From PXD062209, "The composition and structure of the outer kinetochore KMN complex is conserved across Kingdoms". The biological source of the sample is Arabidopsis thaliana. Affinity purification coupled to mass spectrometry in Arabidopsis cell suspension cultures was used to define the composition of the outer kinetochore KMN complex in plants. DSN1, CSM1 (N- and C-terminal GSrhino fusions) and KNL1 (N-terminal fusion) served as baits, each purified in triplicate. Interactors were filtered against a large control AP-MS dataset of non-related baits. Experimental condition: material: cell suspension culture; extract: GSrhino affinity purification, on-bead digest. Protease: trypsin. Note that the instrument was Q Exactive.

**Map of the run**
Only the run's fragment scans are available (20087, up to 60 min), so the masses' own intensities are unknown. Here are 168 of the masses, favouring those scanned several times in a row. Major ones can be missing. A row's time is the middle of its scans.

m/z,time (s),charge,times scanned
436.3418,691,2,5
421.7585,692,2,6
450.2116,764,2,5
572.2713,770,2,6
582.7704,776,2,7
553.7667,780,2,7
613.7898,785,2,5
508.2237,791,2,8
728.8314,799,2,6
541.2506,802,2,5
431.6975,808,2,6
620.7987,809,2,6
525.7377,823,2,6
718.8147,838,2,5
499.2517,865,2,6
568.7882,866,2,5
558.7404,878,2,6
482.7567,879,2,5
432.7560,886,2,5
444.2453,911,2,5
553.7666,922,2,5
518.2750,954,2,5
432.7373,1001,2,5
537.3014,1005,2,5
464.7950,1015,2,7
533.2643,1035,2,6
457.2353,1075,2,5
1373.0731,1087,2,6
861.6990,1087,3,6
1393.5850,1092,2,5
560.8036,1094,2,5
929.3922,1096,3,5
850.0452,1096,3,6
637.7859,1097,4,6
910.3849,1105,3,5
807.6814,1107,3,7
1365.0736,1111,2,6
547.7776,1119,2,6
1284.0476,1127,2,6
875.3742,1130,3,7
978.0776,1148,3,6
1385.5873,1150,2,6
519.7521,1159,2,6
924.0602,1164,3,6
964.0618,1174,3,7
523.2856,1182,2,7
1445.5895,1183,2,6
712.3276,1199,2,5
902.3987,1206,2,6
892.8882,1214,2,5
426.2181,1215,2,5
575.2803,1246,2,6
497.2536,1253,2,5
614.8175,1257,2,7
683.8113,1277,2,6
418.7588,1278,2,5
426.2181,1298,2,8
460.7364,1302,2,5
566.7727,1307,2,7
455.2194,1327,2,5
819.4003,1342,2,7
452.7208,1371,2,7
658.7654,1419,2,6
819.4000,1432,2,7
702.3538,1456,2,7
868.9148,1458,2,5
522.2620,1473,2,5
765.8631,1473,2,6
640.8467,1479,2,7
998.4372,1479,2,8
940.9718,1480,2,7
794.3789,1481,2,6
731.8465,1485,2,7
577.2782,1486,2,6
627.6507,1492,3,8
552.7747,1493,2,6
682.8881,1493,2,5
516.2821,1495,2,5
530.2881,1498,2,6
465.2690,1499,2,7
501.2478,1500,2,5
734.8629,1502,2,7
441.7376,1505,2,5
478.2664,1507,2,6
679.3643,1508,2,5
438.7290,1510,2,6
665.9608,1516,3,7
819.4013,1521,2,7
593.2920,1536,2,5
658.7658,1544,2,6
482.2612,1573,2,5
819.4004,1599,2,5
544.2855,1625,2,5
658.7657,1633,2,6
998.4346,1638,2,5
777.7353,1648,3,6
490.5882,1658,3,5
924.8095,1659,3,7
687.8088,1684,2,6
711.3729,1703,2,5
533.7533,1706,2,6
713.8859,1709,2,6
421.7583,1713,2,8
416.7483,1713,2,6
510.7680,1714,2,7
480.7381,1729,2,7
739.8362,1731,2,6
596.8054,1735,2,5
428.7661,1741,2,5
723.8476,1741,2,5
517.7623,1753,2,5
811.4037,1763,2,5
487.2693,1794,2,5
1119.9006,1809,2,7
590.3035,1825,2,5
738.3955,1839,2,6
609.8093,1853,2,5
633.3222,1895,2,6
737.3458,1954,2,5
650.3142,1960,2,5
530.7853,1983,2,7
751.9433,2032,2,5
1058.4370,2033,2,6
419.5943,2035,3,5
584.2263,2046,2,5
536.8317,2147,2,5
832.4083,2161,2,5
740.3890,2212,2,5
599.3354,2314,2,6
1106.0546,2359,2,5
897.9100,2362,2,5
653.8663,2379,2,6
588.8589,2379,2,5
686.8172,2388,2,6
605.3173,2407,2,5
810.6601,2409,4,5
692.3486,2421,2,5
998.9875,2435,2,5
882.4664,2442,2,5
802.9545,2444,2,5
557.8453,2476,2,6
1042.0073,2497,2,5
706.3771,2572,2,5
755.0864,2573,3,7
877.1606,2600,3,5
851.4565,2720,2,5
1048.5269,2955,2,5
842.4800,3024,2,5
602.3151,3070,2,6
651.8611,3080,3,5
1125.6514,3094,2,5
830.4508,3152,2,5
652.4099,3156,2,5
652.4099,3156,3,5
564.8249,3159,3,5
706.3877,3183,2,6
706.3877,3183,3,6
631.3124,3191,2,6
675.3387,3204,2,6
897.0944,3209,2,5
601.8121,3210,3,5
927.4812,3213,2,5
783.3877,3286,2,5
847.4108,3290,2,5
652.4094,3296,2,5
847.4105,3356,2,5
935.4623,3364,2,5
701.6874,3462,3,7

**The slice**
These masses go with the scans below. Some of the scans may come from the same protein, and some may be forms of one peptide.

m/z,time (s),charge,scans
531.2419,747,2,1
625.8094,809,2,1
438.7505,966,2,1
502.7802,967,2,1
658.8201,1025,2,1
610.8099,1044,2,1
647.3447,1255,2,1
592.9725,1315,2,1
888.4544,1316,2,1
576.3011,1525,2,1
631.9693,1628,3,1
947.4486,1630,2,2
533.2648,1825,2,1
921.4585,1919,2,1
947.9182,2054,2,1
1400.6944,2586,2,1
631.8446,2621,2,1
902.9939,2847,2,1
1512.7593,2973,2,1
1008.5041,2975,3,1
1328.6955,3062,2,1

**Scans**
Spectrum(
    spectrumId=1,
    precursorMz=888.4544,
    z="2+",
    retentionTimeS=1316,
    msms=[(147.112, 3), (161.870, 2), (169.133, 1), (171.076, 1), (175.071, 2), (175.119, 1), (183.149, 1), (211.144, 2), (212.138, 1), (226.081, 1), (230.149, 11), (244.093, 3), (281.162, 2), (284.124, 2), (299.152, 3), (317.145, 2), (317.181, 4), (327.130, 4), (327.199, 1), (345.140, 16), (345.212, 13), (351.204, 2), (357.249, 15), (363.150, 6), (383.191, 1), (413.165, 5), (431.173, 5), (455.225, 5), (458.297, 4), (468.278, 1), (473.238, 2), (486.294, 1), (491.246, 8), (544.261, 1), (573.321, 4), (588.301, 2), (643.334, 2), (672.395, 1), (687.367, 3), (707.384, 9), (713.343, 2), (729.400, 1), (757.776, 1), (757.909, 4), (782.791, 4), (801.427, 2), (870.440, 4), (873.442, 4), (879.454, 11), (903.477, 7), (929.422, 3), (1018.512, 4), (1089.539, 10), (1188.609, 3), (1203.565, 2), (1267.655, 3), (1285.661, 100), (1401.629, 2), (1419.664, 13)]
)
Assignments: y1 (147.112), y3 (357.249), y4 (486.294), y5 (573.321), y6 (672.395), y9 (903.477), y10 (1018.512), y11 (1089.539), y12 (1188.609), y13 (1285.661), y13^2 (643.334), y14^2 (707.384), y15^2 (757.909), y16^2 (801.427), b2 (175.071), b4 (363.150), b5 (491.246), b6 (588.301), b7 (687.367), b9 (873.442), b13 (1203.565), b15 (1419.664), y4-H2O (468.278), y13-H2O (1267.655), b3-H2O (244.093), b4-H2O (345.140), b5-H2O (473.238), b15-H2O (1401.629), p-H2O^2 (879.454), int(PL-CO) (183.149), int(PL) (211.144), int(TK-H2O) (212.138), int(TK) (230.149), int(STK) (317.181), int(PVAD) (383.191)
Match: SSSTKPVADSSGVSEPLK
How sure: 0.99

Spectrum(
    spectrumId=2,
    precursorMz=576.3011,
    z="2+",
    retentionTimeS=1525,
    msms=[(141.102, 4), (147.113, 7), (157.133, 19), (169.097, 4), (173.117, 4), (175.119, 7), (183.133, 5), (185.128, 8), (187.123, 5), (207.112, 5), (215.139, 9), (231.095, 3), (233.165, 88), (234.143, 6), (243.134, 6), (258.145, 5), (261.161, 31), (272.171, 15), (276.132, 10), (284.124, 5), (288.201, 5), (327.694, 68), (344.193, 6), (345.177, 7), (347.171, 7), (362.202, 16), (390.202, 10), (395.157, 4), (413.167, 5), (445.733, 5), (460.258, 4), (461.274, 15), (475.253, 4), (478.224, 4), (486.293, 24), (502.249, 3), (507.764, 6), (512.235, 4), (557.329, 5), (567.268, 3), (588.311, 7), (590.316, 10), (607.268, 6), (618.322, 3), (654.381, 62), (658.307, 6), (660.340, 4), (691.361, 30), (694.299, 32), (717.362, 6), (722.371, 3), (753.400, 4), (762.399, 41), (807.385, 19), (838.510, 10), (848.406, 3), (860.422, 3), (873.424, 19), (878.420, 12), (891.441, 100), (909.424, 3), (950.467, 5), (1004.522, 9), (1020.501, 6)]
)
Assignments: y1 (147.113), y2 (234.143), y3 (362.202), y4 (461.274), y5 (590.316), y6 (691.361), y7 (762.399), y8 (891.441), y9 (1004.522), b2 (261.161), b3 (390.202), y3-H2O (344.193), y3-NH3 (345.177), y8-H2O (873.424), a2 (233.165), int(LE-CO) (215.139), int(TE) (231.095), int(LE) (243.134)
Match: FLEATEVQSK
How sure: 0.99

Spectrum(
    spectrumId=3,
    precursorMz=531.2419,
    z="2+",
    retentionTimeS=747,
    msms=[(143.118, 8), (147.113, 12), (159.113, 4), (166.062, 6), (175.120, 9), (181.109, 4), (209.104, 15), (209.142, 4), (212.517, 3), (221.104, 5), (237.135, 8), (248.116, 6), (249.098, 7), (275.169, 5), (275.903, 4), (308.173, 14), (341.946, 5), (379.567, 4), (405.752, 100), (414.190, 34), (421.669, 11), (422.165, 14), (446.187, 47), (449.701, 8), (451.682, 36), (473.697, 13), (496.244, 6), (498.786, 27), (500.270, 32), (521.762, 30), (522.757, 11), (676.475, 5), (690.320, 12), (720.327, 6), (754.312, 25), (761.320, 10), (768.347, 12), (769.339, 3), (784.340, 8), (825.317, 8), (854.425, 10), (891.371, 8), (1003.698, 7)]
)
Assignments: y1 (147.113), y6 (754.312), y7 (891.371), y7^2 (446.187), b3 (308.173), y7-CH4SO^2 (414.190), a2 (143.118)
Match: AVHAMEEM(+15.99)K
How sure: 0.50
Alternatives: AVHAM(+15.99)EEMK (confidence 0.45)

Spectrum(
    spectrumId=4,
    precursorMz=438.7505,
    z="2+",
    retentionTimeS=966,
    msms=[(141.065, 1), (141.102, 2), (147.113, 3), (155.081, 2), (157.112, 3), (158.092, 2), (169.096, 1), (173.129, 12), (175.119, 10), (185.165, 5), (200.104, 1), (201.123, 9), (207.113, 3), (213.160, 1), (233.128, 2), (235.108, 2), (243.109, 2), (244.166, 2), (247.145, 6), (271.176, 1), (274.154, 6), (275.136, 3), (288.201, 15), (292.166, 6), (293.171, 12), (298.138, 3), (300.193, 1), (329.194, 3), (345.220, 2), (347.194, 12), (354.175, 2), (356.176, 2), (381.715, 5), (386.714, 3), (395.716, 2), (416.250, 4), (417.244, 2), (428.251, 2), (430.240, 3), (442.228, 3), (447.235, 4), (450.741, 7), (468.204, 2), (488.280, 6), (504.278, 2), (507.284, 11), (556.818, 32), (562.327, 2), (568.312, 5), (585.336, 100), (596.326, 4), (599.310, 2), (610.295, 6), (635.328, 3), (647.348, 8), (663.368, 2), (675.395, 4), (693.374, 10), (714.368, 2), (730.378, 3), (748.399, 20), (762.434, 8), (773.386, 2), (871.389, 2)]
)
Assignments: y1 (175.119), y2 (288.201), y3 (417.244), y4 (488.280), y5 (585.336), y5^2 (293.171), y6 (748.399), b2 (292.166), y1-NH3 (158.092), y2-NH3 (271.176), y5-NH3 (568.312), b2-H2O (274.154), b2-NH3 (275.136), p-NH3^2 (430.240), int(PA-CO) (141.102), int(PA) (169.096), int(PAE) (298.138)
Match: KYPAELR
How sure: 0.99

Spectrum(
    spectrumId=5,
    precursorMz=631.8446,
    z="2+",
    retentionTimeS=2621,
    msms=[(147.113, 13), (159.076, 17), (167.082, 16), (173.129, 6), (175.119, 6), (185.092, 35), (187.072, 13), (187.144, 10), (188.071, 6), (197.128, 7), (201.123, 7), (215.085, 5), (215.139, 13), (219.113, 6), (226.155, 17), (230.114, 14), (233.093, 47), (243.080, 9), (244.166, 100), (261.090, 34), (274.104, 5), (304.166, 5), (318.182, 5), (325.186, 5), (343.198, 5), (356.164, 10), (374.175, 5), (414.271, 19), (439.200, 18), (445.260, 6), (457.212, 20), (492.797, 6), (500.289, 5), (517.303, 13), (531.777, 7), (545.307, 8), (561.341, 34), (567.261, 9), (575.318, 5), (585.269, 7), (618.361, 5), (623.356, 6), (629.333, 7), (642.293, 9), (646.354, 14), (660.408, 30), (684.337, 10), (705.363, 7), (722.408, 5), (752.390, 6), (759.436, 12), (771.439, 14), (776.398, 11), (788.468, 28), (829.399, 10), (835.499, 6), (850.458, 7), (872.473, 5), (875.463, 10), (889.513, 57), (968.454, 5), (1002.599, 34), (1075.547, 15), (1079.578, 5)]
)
Assignments: y1 (147.113), y2 (244.166), y4 (414.271), y5 (561.341), y6 (660.408), y7 (788.468), y8 (889.513), y8^2 (445.260), y9 (1002.599), b2 (261.090), b3 (374.175), y2-H2O (226.155), y7-NH3 (771.439), y9-H2O^2 (492.797), b2-H2O (243.080), b3-H2O (356.164), b4-H2O (457.212), b5-H2O (585.269), b6-H2O (684.337), a2 (233.093), int(LT-CO) (187.144), int(LT-H2O) (197.128), int(LT) (215.139), int(TQ) (230.114), int(VFG) (304.166), int(FGI) (318.182), int(LTQ-H2O) (325.186), int(LTQ) (343.198)
Match: EMLTQVFGIPK
How sure: 0.99

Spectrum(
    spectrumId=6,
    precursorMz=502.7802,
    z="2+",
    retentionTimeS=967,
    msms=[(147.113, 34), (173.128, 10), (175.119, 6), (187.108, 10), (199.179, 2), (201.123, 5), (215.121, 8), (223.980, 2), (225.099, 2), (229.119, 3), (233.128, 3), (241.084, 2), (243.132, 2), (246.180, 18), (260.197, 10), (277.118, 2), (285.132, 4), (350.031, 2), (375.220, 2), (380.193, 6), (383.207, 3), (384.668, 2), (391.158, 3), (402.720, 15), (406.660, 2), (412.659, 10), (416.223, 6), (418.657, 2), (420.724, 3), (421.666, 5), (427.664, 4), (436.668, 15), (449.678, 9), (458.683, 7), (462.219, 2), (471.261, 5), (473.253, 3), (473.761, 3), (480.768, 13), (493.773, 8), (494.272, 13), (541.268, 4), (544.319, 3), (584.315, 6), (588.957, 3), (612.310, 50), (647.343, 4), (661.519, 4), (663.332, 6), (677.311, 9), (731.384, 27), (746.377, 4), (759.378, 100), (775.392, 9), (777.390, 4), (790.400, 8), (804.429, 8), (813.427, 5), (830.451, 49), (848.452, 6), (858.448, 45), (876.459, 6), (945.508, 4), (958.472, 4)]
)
Assignments: y1 (147.113), y2 (246.180), y8 (848.452), b3 (383.207), b5 (541.268), b6 (612.310), b7 (759.378), b7^2 (380.193), b8 (858.448), b8-H2O^2 (420.724), a6 (584.315), a7 (731.384), a8 (830.451), p-H2O^2 (493.773), p-NH3^2 (494.272)
Match: RPEGTAFVK
How sure: 0.95

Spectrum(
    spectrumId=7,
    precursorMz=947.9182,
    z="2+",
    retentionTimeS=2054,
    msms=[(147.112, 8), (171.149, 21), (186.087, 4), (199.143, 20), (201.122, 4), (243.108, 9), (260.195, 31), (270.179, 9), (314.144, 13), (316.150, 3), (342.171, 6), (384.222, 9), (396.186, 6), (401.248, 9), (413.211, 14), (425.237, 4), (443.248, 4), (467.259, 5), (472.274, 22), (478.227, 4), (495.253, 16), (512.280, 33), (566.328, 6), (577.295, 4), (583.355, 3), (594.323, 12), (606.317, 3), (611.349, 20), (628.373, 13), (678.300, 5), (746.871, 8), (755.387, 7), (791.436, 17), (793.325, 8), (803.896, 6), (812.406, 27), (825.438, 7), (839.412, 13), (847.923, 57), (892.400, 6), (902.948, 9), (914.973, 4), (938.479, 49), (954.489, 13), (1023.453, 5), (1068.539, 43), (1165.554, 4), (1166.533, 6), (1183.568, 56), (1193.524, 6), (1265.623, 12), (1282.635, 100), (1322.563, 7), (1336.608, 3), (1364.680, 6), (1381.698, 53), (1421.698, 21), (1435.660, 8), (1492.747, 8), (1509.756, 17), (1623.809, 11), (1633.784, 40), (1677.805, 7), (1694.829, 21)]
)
Assignments: y1 (147.112), y7 (678.300), y8 (793.325), y9 (892.400), y12 (1193.524), y13 (1322.563), b2 (201.122), b3 (316.150)
Match: SIDWAESDVVDGSGSENK
How sure: 0.90

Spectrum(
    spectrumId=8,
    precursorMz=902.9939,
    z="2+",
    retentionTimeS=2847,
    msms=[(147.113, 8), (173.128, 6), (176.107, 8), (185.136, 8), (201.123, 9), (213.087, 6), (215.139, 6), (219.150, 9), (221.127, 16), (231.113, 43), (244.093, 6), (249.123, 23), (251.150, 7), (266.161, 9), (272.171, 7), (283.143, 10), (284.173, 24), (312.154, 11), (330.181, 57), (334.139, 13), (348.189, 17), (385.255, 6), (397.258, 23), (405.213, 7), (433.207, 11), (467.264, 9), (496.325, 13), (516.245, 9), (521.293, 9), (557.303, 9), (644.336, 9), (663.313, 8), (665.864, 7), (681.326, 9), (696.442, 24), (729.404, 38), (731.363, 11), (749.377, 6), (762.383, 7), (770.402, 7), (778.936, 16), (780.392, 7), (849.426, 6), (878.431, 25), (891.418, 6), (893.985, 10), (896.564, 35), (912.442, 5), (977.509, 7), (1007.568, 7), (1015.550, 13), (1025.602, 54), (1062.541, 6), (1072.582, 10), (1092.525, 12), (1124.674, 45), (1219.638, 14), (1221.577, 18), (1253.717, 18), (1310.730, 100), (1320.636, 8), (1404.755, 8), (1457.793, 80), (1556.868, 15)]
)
Assignments: y1 (147.113), y2 (284.173), y3 (397.258), y4 (496.325), y6 (696.442), y8 (896.564), y9 (1025.602), y10 (1124.674), y11 (1253.717), y12 (1310.730), y13 (1457.793), y13^2 (729.404), y14 (1556.868), y14^2 (778.936), b2 (249.123), b3 (348.189), b6 (681.326), b7 (780.392), y2-H2O (266.161), b2-H2O (231.113), b3-H2O (330.181), b6-H2O (663.313), b7-H2O (762.383), b8-H2O (891.418), a2 (221.127), p-H2O^2 (893.985), int(TV-CO) (173.128), int(TV) (201.123), int(LH) (251.150), int(FGE) (334.139), int(TVFG) (405.213), int(VFGE) (433.207)
Match: FTVFGEVESLSLVLHK
How sure: 0.99

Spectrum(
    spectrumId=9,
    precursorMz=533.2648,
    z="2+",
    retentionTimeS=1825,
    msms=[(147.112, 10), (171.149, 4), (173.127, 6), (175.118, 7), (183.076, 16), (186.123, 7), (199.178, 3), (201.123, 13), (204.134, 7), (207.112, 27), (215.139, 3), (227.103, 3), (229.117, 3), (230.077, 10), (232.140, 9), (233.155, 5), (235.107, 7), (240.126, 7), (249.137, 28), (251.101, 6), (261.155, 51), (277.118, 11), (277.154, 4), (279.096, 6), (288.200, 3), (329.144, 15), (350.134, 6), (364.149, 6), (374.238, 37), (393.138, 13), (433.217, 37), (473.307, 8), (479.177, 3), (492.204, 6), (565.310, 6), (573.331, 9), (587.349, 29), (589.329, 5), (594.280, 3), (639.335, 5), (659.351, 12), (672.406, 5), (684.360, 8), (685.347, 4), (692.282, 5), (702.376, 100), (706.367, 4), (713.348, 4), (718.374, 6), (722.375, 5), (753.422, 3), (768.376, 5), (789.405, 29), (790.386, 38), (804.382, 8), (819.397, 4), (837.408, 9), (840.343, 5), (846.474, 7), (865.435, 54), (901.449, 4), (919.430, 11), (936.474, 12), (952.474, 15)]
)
Assignments: y1 (147.112), y2 (204.134), y3 (261.155), y4 (374.238), y5 (473.307), y6 (587.349), y7 (702.376), y8 (865.435), y9 (936.474), b3 (364.149), b4 (479.177), b6 (692.282), y2-H2O (186.123), y7-H2O (684.360), y7-NH3 (685.347), b2-H2O (183.076), int(AY-CO) (207.112), int(DN) (230.077), int(AY) (235.107), int(YD-CO) (251.101), int(YD) (279.096), int(DNV) (329.144), int(AYD) (350.134), int(YDN) (393.138), int(YDNV) (492.204)
Match: (+42.01)-SAYDNVIGGK
How sure: 0.99

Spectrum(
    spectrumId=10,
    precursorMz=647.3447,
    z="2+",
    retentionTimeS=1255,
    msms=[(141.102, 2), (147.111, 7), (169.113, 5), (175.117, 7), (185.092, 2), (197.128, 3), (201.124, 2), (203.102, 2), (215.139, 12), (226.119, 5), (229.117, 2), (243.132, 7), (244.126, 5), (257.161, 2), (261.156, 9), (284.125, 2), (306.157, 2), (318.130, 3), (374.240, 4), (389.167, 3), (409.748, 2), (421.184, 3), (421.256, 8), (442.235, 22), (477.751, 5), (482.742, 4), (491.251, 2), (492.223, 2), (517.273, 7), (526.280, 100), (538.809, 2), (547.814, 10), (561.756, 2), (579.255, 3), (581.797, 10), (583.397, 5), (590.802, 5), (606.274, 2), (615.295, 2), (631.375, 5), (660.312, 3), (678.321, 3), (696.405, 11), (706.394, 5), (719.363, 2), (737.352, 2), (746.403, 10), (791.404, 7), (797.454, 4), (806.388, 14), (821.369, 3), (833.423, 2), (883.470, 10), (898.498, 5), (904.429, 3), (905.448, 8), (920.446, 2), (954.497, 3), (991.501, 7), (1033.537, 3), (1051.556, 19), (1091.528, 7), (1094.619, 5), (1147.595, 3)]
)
Assignments: y1 (147.111), y2 (261.156), y3 (374.240), y6 (631.375), y7 (746.403), y8 (883.470), y8^2 (442.235), y9 (954.497), y9^2 (477.751), y10 (1051.556), y10^2 (526.280), y11^2 (590.802), b2 (243.132), b8 (821.369), b9 (920.446), b10 (1033.537), b10^2 (517.273), b11 (1147.595), y2-NH3 (244.126), y11-H2O^2 (581.797), a2 (215.139), int(PAH) (306.157), int(PAHD) (421.184), int(PAHDA) (492.223), int(PAHDAS) (579.255)
Match: LEPAHDASVLNK
How sure: 0.99

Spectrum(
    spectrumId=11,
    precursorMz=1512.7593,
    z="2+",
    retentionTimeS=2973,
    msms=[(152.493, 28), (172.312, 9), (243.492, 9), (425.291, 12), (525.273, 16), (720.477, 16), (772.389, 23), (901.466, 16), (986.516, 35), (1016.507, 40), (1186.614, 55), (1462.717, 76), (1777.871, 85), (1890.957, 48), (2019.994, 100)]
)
Assignments: y8 (1016.507), y10 (1186.614), y12 (1462.717), y15 (1777.871), y16 (1890.957), y17 (2019.994), b8-H2O (772.389), b10-H2O (986.516)
Match: TLSSTAQTTIEIDSLFEGIDFYTTITR picked at isotope +1
How sure: 0.90

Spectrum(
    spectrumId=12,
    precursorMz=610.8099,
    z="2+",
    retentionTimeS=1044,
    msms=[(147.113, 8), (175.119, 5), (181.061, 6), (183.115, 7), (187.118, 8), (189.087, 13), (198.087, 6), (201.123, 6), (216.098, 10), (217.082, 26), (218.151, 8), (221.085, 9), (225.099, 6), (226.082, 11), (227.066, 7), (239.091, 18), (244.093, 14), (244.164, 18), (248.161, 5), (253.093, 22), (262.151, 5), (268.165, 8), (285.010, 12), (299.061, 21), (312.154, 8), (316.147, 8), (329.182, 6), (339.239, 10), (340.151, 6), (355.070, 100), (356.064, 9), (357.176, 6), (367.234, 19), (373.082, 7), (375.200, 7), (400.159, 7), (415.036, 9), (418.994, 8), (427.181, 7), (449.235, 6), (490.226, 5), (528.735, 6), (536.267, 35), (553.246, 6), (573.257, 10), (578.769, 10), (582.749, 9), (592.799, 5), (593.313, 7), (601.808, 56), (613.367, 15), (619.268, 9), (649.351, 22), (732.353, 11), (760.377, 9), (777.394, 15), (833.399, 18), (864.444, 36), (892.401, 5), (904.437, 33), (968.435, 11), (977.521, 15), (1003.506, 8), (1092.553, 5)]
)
Assignments: y1 (147.113), y2 (248.161), y4 (449.235), y5 (536.267), y6 (649.351), y8 (864.444), y9 (977.521), y10 (1092.553), b2 (244.093), b3 (357.176), y7-NH3 (760.377), b2-H2O (226.082), b2-NH3 (227.066), b3-NH3 (340.151), b4-NH3 (427.181), a2 (216.098), a3 (329.182), p-H2O^2 (601.808)
Match: QDISQISSNTK
How sure: 0.99

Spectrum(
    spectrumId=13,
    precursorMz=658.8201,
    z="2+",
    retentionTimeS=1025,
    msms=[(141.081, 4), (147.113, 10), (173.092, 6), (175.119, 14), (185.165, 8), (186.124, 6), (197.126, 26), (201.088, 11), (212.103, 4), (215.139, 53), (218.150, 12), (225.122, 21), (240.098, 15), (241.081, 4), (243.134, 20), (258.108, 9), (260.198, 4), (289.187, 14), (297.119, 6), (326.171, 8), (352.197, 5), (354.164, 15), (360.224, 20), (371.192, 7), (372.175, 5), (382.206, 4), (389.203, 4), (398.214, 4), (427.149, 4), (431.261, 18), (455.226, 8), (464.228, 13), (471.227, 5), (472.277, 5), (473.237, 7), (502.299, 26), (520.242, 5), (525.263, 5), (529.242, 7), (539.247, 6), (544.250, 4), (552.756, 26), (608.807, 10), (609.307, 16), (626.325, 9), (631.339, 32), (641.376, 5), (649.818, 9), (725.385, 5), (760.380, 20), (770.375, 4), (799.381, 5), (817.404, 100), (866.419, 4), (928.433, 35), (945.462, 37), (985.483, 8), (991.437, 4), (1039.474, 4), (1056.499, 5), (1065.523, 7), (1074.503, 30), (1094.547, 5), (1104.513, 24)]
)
Assignments: y1 (147.113), y2 (218.150), y3 (289.187), y4 (360.224), y5 (431.261), y6 (502.299), y7 (631.339), y8 (760.380), y9 (817.404), y10 (945.462), y10^2 (473.237), y11 (1074.503), b2 (243.134), b3 (372.175), y10-NH3 (928.433), y10-H2O^2 (464.228), y11-H2O (1056.499), y11-NH3^2 (529.242), b2-H2O (225.122), b3-H2O (354.164), b5-H2O (539.247), a2 (215.139), p-H2O^2 (649.818), int(EA-CO) (173.092), int(EA) (201.088), int(EQ-H2O) (240.098), int(EQ) (258.108), int(LEQ) (371.192)
Match: ELEQGEEAAAAAK
How sure: 0.99

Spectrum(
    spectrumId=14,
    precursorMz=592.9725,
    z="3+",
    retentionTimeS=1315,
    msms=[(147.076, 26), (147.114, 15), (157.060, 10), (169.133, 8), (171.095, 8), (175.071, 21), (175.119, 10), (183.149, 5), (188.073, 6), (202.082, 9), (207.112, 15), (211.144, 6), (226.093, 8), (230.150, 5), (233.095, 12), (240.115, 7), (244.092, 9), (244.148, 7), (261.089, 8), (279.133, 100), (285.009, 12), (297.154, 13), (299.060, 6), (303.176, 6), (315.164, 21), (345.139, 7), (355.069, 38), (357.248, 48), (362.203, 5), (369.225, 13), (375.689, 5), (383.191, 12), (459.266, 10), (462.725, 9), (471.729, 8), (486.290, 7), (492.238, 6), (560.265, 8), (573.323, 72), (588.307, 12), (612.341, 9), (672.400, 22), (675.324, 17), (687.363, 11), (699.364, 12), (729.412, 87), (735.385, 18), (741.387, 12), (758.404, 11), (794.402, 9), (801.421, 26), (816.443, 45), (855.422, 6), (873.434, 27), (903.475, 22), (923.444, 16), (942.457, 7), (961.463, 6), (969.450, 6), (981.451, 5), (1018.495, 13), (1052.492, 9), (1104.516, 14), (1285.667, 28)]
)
Assignments: y1 (147.114), y3 (357.248), y4 (486.290), y5 (573.323), y6 (672.400), y7 (729.412), y8 (816.443), y9 (903.475), y10 (1018.495), y13 (1285.667), y16^2 (801.421), b2 (175.071), b6 (588.307), b7 (687.363), b8 (758.404), b9 (873.434), b12 (1104.516), b2-H2O (157.060), b3-H2O (244.092), b4-H2O (345.139), b8-NH3 (741.387), b9-H2O (855.422), b10-H2O (942.457), b10-H2O^2 (471.729), a2 (147.076), int(PL-CO) (183.149), int(PL) (211.144), int(TK) (230.150), int(PVAD) (383.191)
Match: SSSTKPVADSSGVSEPLK picked at isotope +1
How sure: 0.99

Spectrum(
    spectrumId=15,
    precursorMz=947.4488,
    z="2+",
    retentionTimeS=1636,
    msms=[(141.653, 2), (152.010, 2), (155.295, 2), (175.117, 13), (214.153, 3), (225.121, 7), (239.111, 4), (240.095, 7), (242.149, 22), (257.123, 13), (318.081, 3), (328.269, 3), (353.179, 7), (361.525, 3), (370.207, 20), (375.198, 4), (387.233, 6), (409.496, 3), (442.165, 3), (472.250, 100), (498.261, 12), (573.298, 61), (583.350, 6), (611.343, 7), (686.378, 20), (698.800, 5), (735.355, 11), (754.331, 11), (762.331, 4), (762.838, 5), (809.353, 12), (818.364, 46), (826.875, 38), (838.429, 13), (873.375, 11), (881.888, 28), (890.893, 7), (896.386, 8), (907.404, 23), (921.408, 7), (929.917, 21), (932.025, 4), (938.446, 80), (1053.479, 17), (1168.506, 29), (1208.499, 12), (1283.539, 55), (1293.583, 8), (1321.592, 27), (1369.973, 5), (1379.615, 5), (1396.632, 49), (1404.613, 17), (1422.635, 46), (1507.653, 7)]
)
Assignments: y1 (175.117), y3 (375.198), y4 (472.250), y5 (573.298), y6 (686.378), y9 (1053.479), y10 (1168.506), y11 (1283.539), y12 (1396.632), y13^2 (762.838), y14^2 (826.875), y15^2 (890.893), b2 (242.149), b3 (370.207), b4 (498.261), b5 (611.343), b10 (1208.499), b11 (1321.592), b12 (1422.635), y12-NH3 (1379.615), y13-NH3 (1507.653), y13-NH3^2 (754.331), y14-NH3^2 (818.364), y15-H2O^2 (881.888), b2-NH3 (225.121), b3-NH3 (353.179), b12-H2O (1404.613), a2 (214.153), a5 (583.350), p-H2O^2 (938.446), int(QQ) (257.123)
Match: LQQQLDDDDHLTPAER
How sure: 0.99

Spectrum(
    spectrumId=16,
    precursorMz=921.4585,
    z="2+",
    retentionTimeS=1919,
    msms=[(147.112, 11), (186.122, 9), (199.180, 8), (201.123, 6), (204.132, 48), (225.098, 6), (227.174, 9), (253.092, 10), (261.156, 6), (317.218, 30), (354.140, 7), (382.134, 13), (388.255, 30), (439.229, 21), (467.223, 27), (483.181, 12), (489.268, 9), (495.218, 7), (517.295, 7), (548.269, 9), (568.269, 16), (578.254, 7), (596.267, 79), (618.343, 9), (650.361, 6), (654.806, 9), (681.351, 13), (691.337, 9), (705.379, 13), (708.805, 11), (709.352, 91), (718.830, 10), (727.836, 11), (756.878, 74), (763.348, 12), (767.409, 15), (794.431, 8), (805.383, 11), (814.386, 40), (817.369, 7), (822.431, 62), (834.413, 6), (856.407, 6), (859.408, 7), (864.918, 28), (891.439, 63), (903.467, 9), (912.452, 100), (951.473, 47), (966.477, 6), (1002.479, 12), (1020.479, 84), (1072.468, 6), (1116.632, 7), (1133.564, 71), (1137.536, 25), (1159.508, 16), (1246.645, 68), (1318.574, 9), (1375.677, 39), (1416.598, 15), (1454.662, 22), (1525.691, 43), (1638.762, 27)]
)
Assignments: y1 (147.112), y2 (204.132), y3 (317.218), y4 (388.255), y5 (517.295), y6 (618.343), y7 (705.379), y8 (834.413), y9 (891.439), y10 (1020.479), y11 (1133.564), y12 (1246.645), y13 (1375.677), y14^2 (756.878), y15^2 (814.386), y16^2 (864.918), b4 (467.223), b5 (596.267), b6 (709.352), b7 (822.431), b8 (951.473), b10 (1137.536), b13 (1454.662), b13^2 (727.836), b14 (1525.691), b14^2 (763.348), b15 (1638.762), y2-H2O (186.122), y10-H2O (1002.479), y15-H2O^2 (805.383), y16-NH3^2 (856.407), b5-H2O (578.254), b6-H2O (691.337), b13-H2O^2 (718.830), a4 (439.229), a5 (568.269), a6 (681.351), a7 (794.431), p-H2O^2 (912.452), int(LI-CO) (199.180), int(DH-CO) (225.098), int(LI) (227.174), int(DH) (253.092), int(TDH) (354.140), int(DHE) (382.134), int(TDHE) (483.181), int(DHEL) (495.218)
Match: ITDHELIEGESTEALGK
How sure: 0.99

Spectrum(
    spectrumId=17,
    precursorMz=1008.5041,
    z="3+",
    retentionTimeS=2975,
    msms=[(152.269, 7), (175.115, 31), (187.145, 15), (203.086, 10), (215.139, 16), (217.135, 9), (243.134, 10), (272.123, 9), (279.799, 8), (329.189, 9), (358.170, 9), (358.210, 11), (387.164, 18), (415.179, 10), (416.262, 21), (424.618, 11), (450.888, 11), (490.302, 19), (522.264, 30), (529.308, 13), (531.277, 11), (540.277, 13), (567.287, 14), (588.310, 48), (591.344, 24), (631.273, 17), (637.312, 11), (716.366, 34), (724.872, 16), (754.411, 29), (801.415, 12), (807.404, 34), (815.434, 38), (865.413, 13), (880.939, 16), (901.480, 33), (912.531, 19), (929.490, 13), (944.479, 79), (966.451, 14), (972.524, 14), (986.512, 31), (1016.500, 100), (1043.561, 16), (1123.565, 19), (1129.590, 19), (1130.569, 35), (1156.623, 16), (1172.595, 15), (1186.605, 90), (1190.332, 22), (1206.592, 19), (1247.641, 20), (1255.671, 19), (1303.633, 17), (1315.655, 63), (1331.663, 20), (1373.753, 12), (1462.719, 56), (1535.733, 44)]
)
Assignments: y4 (490.302), y5 (591.344), y6 (754.411), y7 (901.480), y8 (1016.500), y9 (1129.590), y10 (1186.605), y11 (1315.655), y12 (1462.719), b2 (215.139), b10-H2O (986.512), a2 (187.145), int(EGID) (415.179)
Match: TLSSTAQTTIEIDSLFEGIDFYTTITR
How sure: 0.90

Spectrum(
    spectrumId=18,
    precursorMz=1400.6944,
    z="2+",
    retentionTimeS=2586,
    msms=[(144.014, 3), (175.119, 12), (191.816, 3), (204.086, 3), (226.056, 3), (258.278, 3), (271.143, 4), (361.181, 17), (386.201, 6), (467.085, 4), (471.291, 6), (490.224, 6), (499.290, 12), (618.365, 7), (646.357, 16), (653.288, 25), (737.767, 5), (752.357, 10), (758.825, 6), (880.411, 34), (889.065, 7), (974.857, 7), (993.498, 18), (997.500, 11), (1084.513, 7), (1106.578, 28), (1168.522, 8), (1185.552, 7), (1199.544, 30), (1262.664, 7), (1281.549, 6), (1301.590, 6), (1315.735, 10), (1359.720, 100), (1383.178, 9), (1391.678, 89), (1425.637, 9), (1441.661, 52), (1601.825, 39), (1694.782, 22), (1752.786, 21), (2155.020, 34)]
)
Assignments: y1 (175.119), y3 (361.181), y4 (490.224), y5 (653.288), y6 (752.357), y7 (880.411), y8 (993.498), y9 (1106.578), y11 (1262.664), y12 (1359.720), y14 (1601.825), y19 (2155.020), b3 (386.201), b4 (499.290), b5 (646.357), b8 (997.500), b9 (1084.513), b10 (1199.544), b12 (1441.661), b15 (1694.782), a4 (471.291), p-H2O^2 (1391.678)
Match: KEQIFSTYSDNQPGVLIQVYEGER
How sure: 0.99

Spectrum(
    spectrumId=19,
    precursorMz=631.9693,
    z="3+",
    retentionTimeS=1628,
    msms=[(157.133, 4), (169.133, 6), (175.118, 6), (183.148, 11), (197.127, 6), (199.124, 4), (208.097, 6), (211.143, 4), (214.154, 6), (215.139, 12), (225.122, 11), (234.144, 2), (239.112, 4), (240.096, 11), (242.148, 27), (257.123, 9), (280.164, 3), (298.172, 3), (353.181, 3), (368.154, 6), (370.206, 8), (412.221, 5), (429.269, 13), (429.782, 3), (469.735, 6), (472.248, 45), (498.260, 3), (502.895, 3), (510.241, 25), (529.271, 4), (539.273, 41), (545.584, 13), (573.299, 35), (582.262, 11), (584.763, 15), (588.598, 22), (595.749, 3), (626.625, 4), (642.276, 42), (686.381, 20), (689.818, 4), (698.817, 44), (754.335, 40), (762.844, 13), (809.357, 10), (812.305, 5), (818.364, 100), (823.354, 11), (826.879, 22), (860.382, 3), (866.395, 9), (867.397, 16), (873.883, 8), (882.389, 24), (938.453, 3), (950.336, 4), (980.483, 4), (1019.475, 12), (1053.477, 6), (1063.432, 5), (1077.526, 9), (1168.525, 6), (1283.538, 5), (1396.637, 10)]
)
Same neutral mass as scan 15, at another charge and at about the same time. The peaks in common include that scan's y5, y6, y9, y10, y11, y12, y13^2 and y14^2.
Assignments: y1 (175.118), y4 (472.248), y5 (573.299), y6 (686.381), y7^2 (412.221), y8 (938.453), y8^2 (469.735), y9 (1053.477), y10 (1168.525), y10^2 (584.763), y11 (1283.538), y11^2 (642.276), y12 (1396.637), y12^2 (698.817), y13^2 (762.844), y14^2 (826.879), b2 (242.148), b3 (370.206), b4 (498.260), b15^2 (860.382), y12-H2O^2 (689.818), y13-NH3^2 (754.335), y14-NH3^2 (818.364), y15-NH3^2 (882.389), b2-NH3 (225.122), b3-NH3 (353.181), b10-H2O^2 (595.749), a2 (214.154), int(LT-H2O) (197.127), int(LT) (215.139), int(QQ) (257.123)
Match: LQQQLDDDDHLTPAER
How sure: 0.99

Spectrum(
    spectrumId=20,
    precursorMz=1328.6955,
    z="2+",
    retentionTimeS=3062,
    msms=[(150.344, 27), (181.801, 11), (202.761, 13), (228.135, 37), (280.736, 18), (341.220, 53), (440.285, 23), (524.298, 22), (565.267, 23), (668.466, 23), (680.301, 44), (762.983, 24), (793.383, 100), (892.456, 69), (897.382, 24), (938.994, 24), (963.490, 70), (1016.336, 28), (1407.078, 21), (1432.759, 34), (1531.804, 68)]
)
Assignments: y4 (565.267), y5 (680.301), y6 (793.383), y7 (892.456), y8 (963.490), y12 (1432.759), y13 (1531.804), b2 (228.135), b3 (341.220), b4 (440.285)
Match: LNLVSNAQGEVVENLLAVLDNFER
How sure: 0.90

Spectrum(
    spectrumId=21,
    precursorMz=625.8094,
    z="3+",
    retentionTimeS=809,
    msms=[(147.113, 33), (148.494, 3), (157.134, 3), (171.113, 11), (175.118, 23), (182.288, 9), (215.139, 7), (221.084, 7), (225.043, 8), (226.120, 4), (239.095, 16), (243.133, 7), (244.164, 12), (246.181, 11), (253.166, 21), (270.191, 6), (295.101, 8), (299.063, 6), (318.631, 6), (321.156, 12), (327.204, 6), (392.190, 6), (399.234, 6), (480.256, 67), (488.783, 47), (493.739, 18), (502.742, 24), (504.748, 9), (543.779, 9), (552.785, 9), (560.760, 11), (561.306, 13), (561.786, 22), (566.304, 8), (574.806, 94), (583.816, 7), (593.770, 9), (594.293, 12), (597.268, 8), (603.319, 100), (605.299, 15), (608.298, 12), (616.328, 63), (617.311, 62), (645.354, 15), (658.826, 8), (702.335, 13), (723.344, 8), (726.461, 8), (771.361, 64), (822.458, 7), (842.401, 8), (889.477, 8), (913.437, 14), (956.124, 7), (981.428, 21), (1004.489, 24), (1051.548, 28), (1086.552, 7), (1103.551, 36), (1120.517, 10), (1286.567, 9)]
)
Assignments: none
Match: no confident match

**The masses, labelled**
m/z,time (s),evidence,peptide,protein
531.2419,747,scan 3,AVHAMEEM(+15.99)K (site uncertain),BRIX1-2
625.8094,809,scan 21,unassigned,-
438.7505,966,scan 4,KYPAELR,At3g06530
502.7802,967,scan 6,RPEGTAFVK,hypothetical protein (A0A7G2E7Z7)
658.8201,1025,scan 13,ELEQGEEAAAAAK,GCK domain-containing protein (A0A654EWH9)
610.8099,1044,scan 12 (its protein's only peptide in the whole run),QDISQISSNTK,FKBP53 (rests on one peptide)
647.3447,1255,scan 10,LEPAHDASVLNK,At3g06530
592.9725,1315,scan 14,SSSTKPVADSSGVSEPLK picked at isotope +1,hypothetical protein (A0A7G2E7Z7)
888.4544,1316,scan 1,SSSTKPVADSSGVSEPLK,hypothetical protein (A0A7G2E7Z7)
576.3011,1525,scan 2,FLEATEVQSK,At3g06530
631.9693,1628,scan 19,LQQQLDDDDHLTPAER,Uncharacterized protein (A0A178WL35)
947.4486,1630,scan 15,LQQQLDDDDHLTPAER,Uncharacterized protein (A0A178WL35)
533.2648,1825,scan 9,(+42.01)-SAYDNVIGGK,Uncharacterized protein (A0A178WL35)
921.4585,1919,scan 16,ITDHELIEGESTEALGK,Uncharacterized protein (A0A178WL35)
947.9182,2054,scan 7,SIDWAESDVVDGSGSENK,At3g06530
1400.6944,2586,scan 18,KEQIFSTYSDNQPGVLIQVYEGER,HSP70-4
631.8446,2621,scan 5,EMLTQVFGIPK,BRIX1-2
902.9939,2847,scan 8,FTVFGEVESLSLVLHK,hypothetical protein (A0A7G2E7Z7)
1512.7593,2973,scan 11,TLSSTAQTTIEIDSLFEGIDFYTTITR picked at isotope +1,HSP70-4
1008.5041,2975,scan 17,TLSSTAQTTIEIDSLFEGIDFYTTITR,HSP70-4
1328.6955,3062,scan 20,LNLVSNAQGEVVENLLAVLDNFER,GrpE protein homolog (Q9XQC7)

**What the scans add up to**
- Scans 1, 6, 8 and 14: 3 peptides of hypothetical protein (AT9943_LOCUS7311, A0A7G2E7Z7). These scans cover residues 1517-1534, 1574-1589 and 1593-1601 of its 2347 residues.
- Scans 2, 4, 7 and 10: 4 peptides of Uncharacterized protein At3g06530 (At3g06530, Q9C8Z4). These scans cover residues 423-429, 435-444, 840-851 and 1950-1967 of its 2197 residues.
- Scans 3 and 5: 2 peptides of Ribosome biogenesis protein BRX1 homolog 2 (BRIX1-2, Q9C928). These scans cover residues 143-151 and 181-191 of its 320 residues.
- Scans 9, 15, 16 and 19: 3 peptides of Uncharacterized protein (AXX17_At1g17580, A0A178WL35). These scans cover residues 55-64, 95-111 and 134-149 of its 197 residues.
- Scans 11, 17 and 18: 2 peptides of Heat shock 70 kDa protein 4 (HSP70-4, Q9LHA8). These scans cover residues 279-305 and 430-453 of its 650 residues.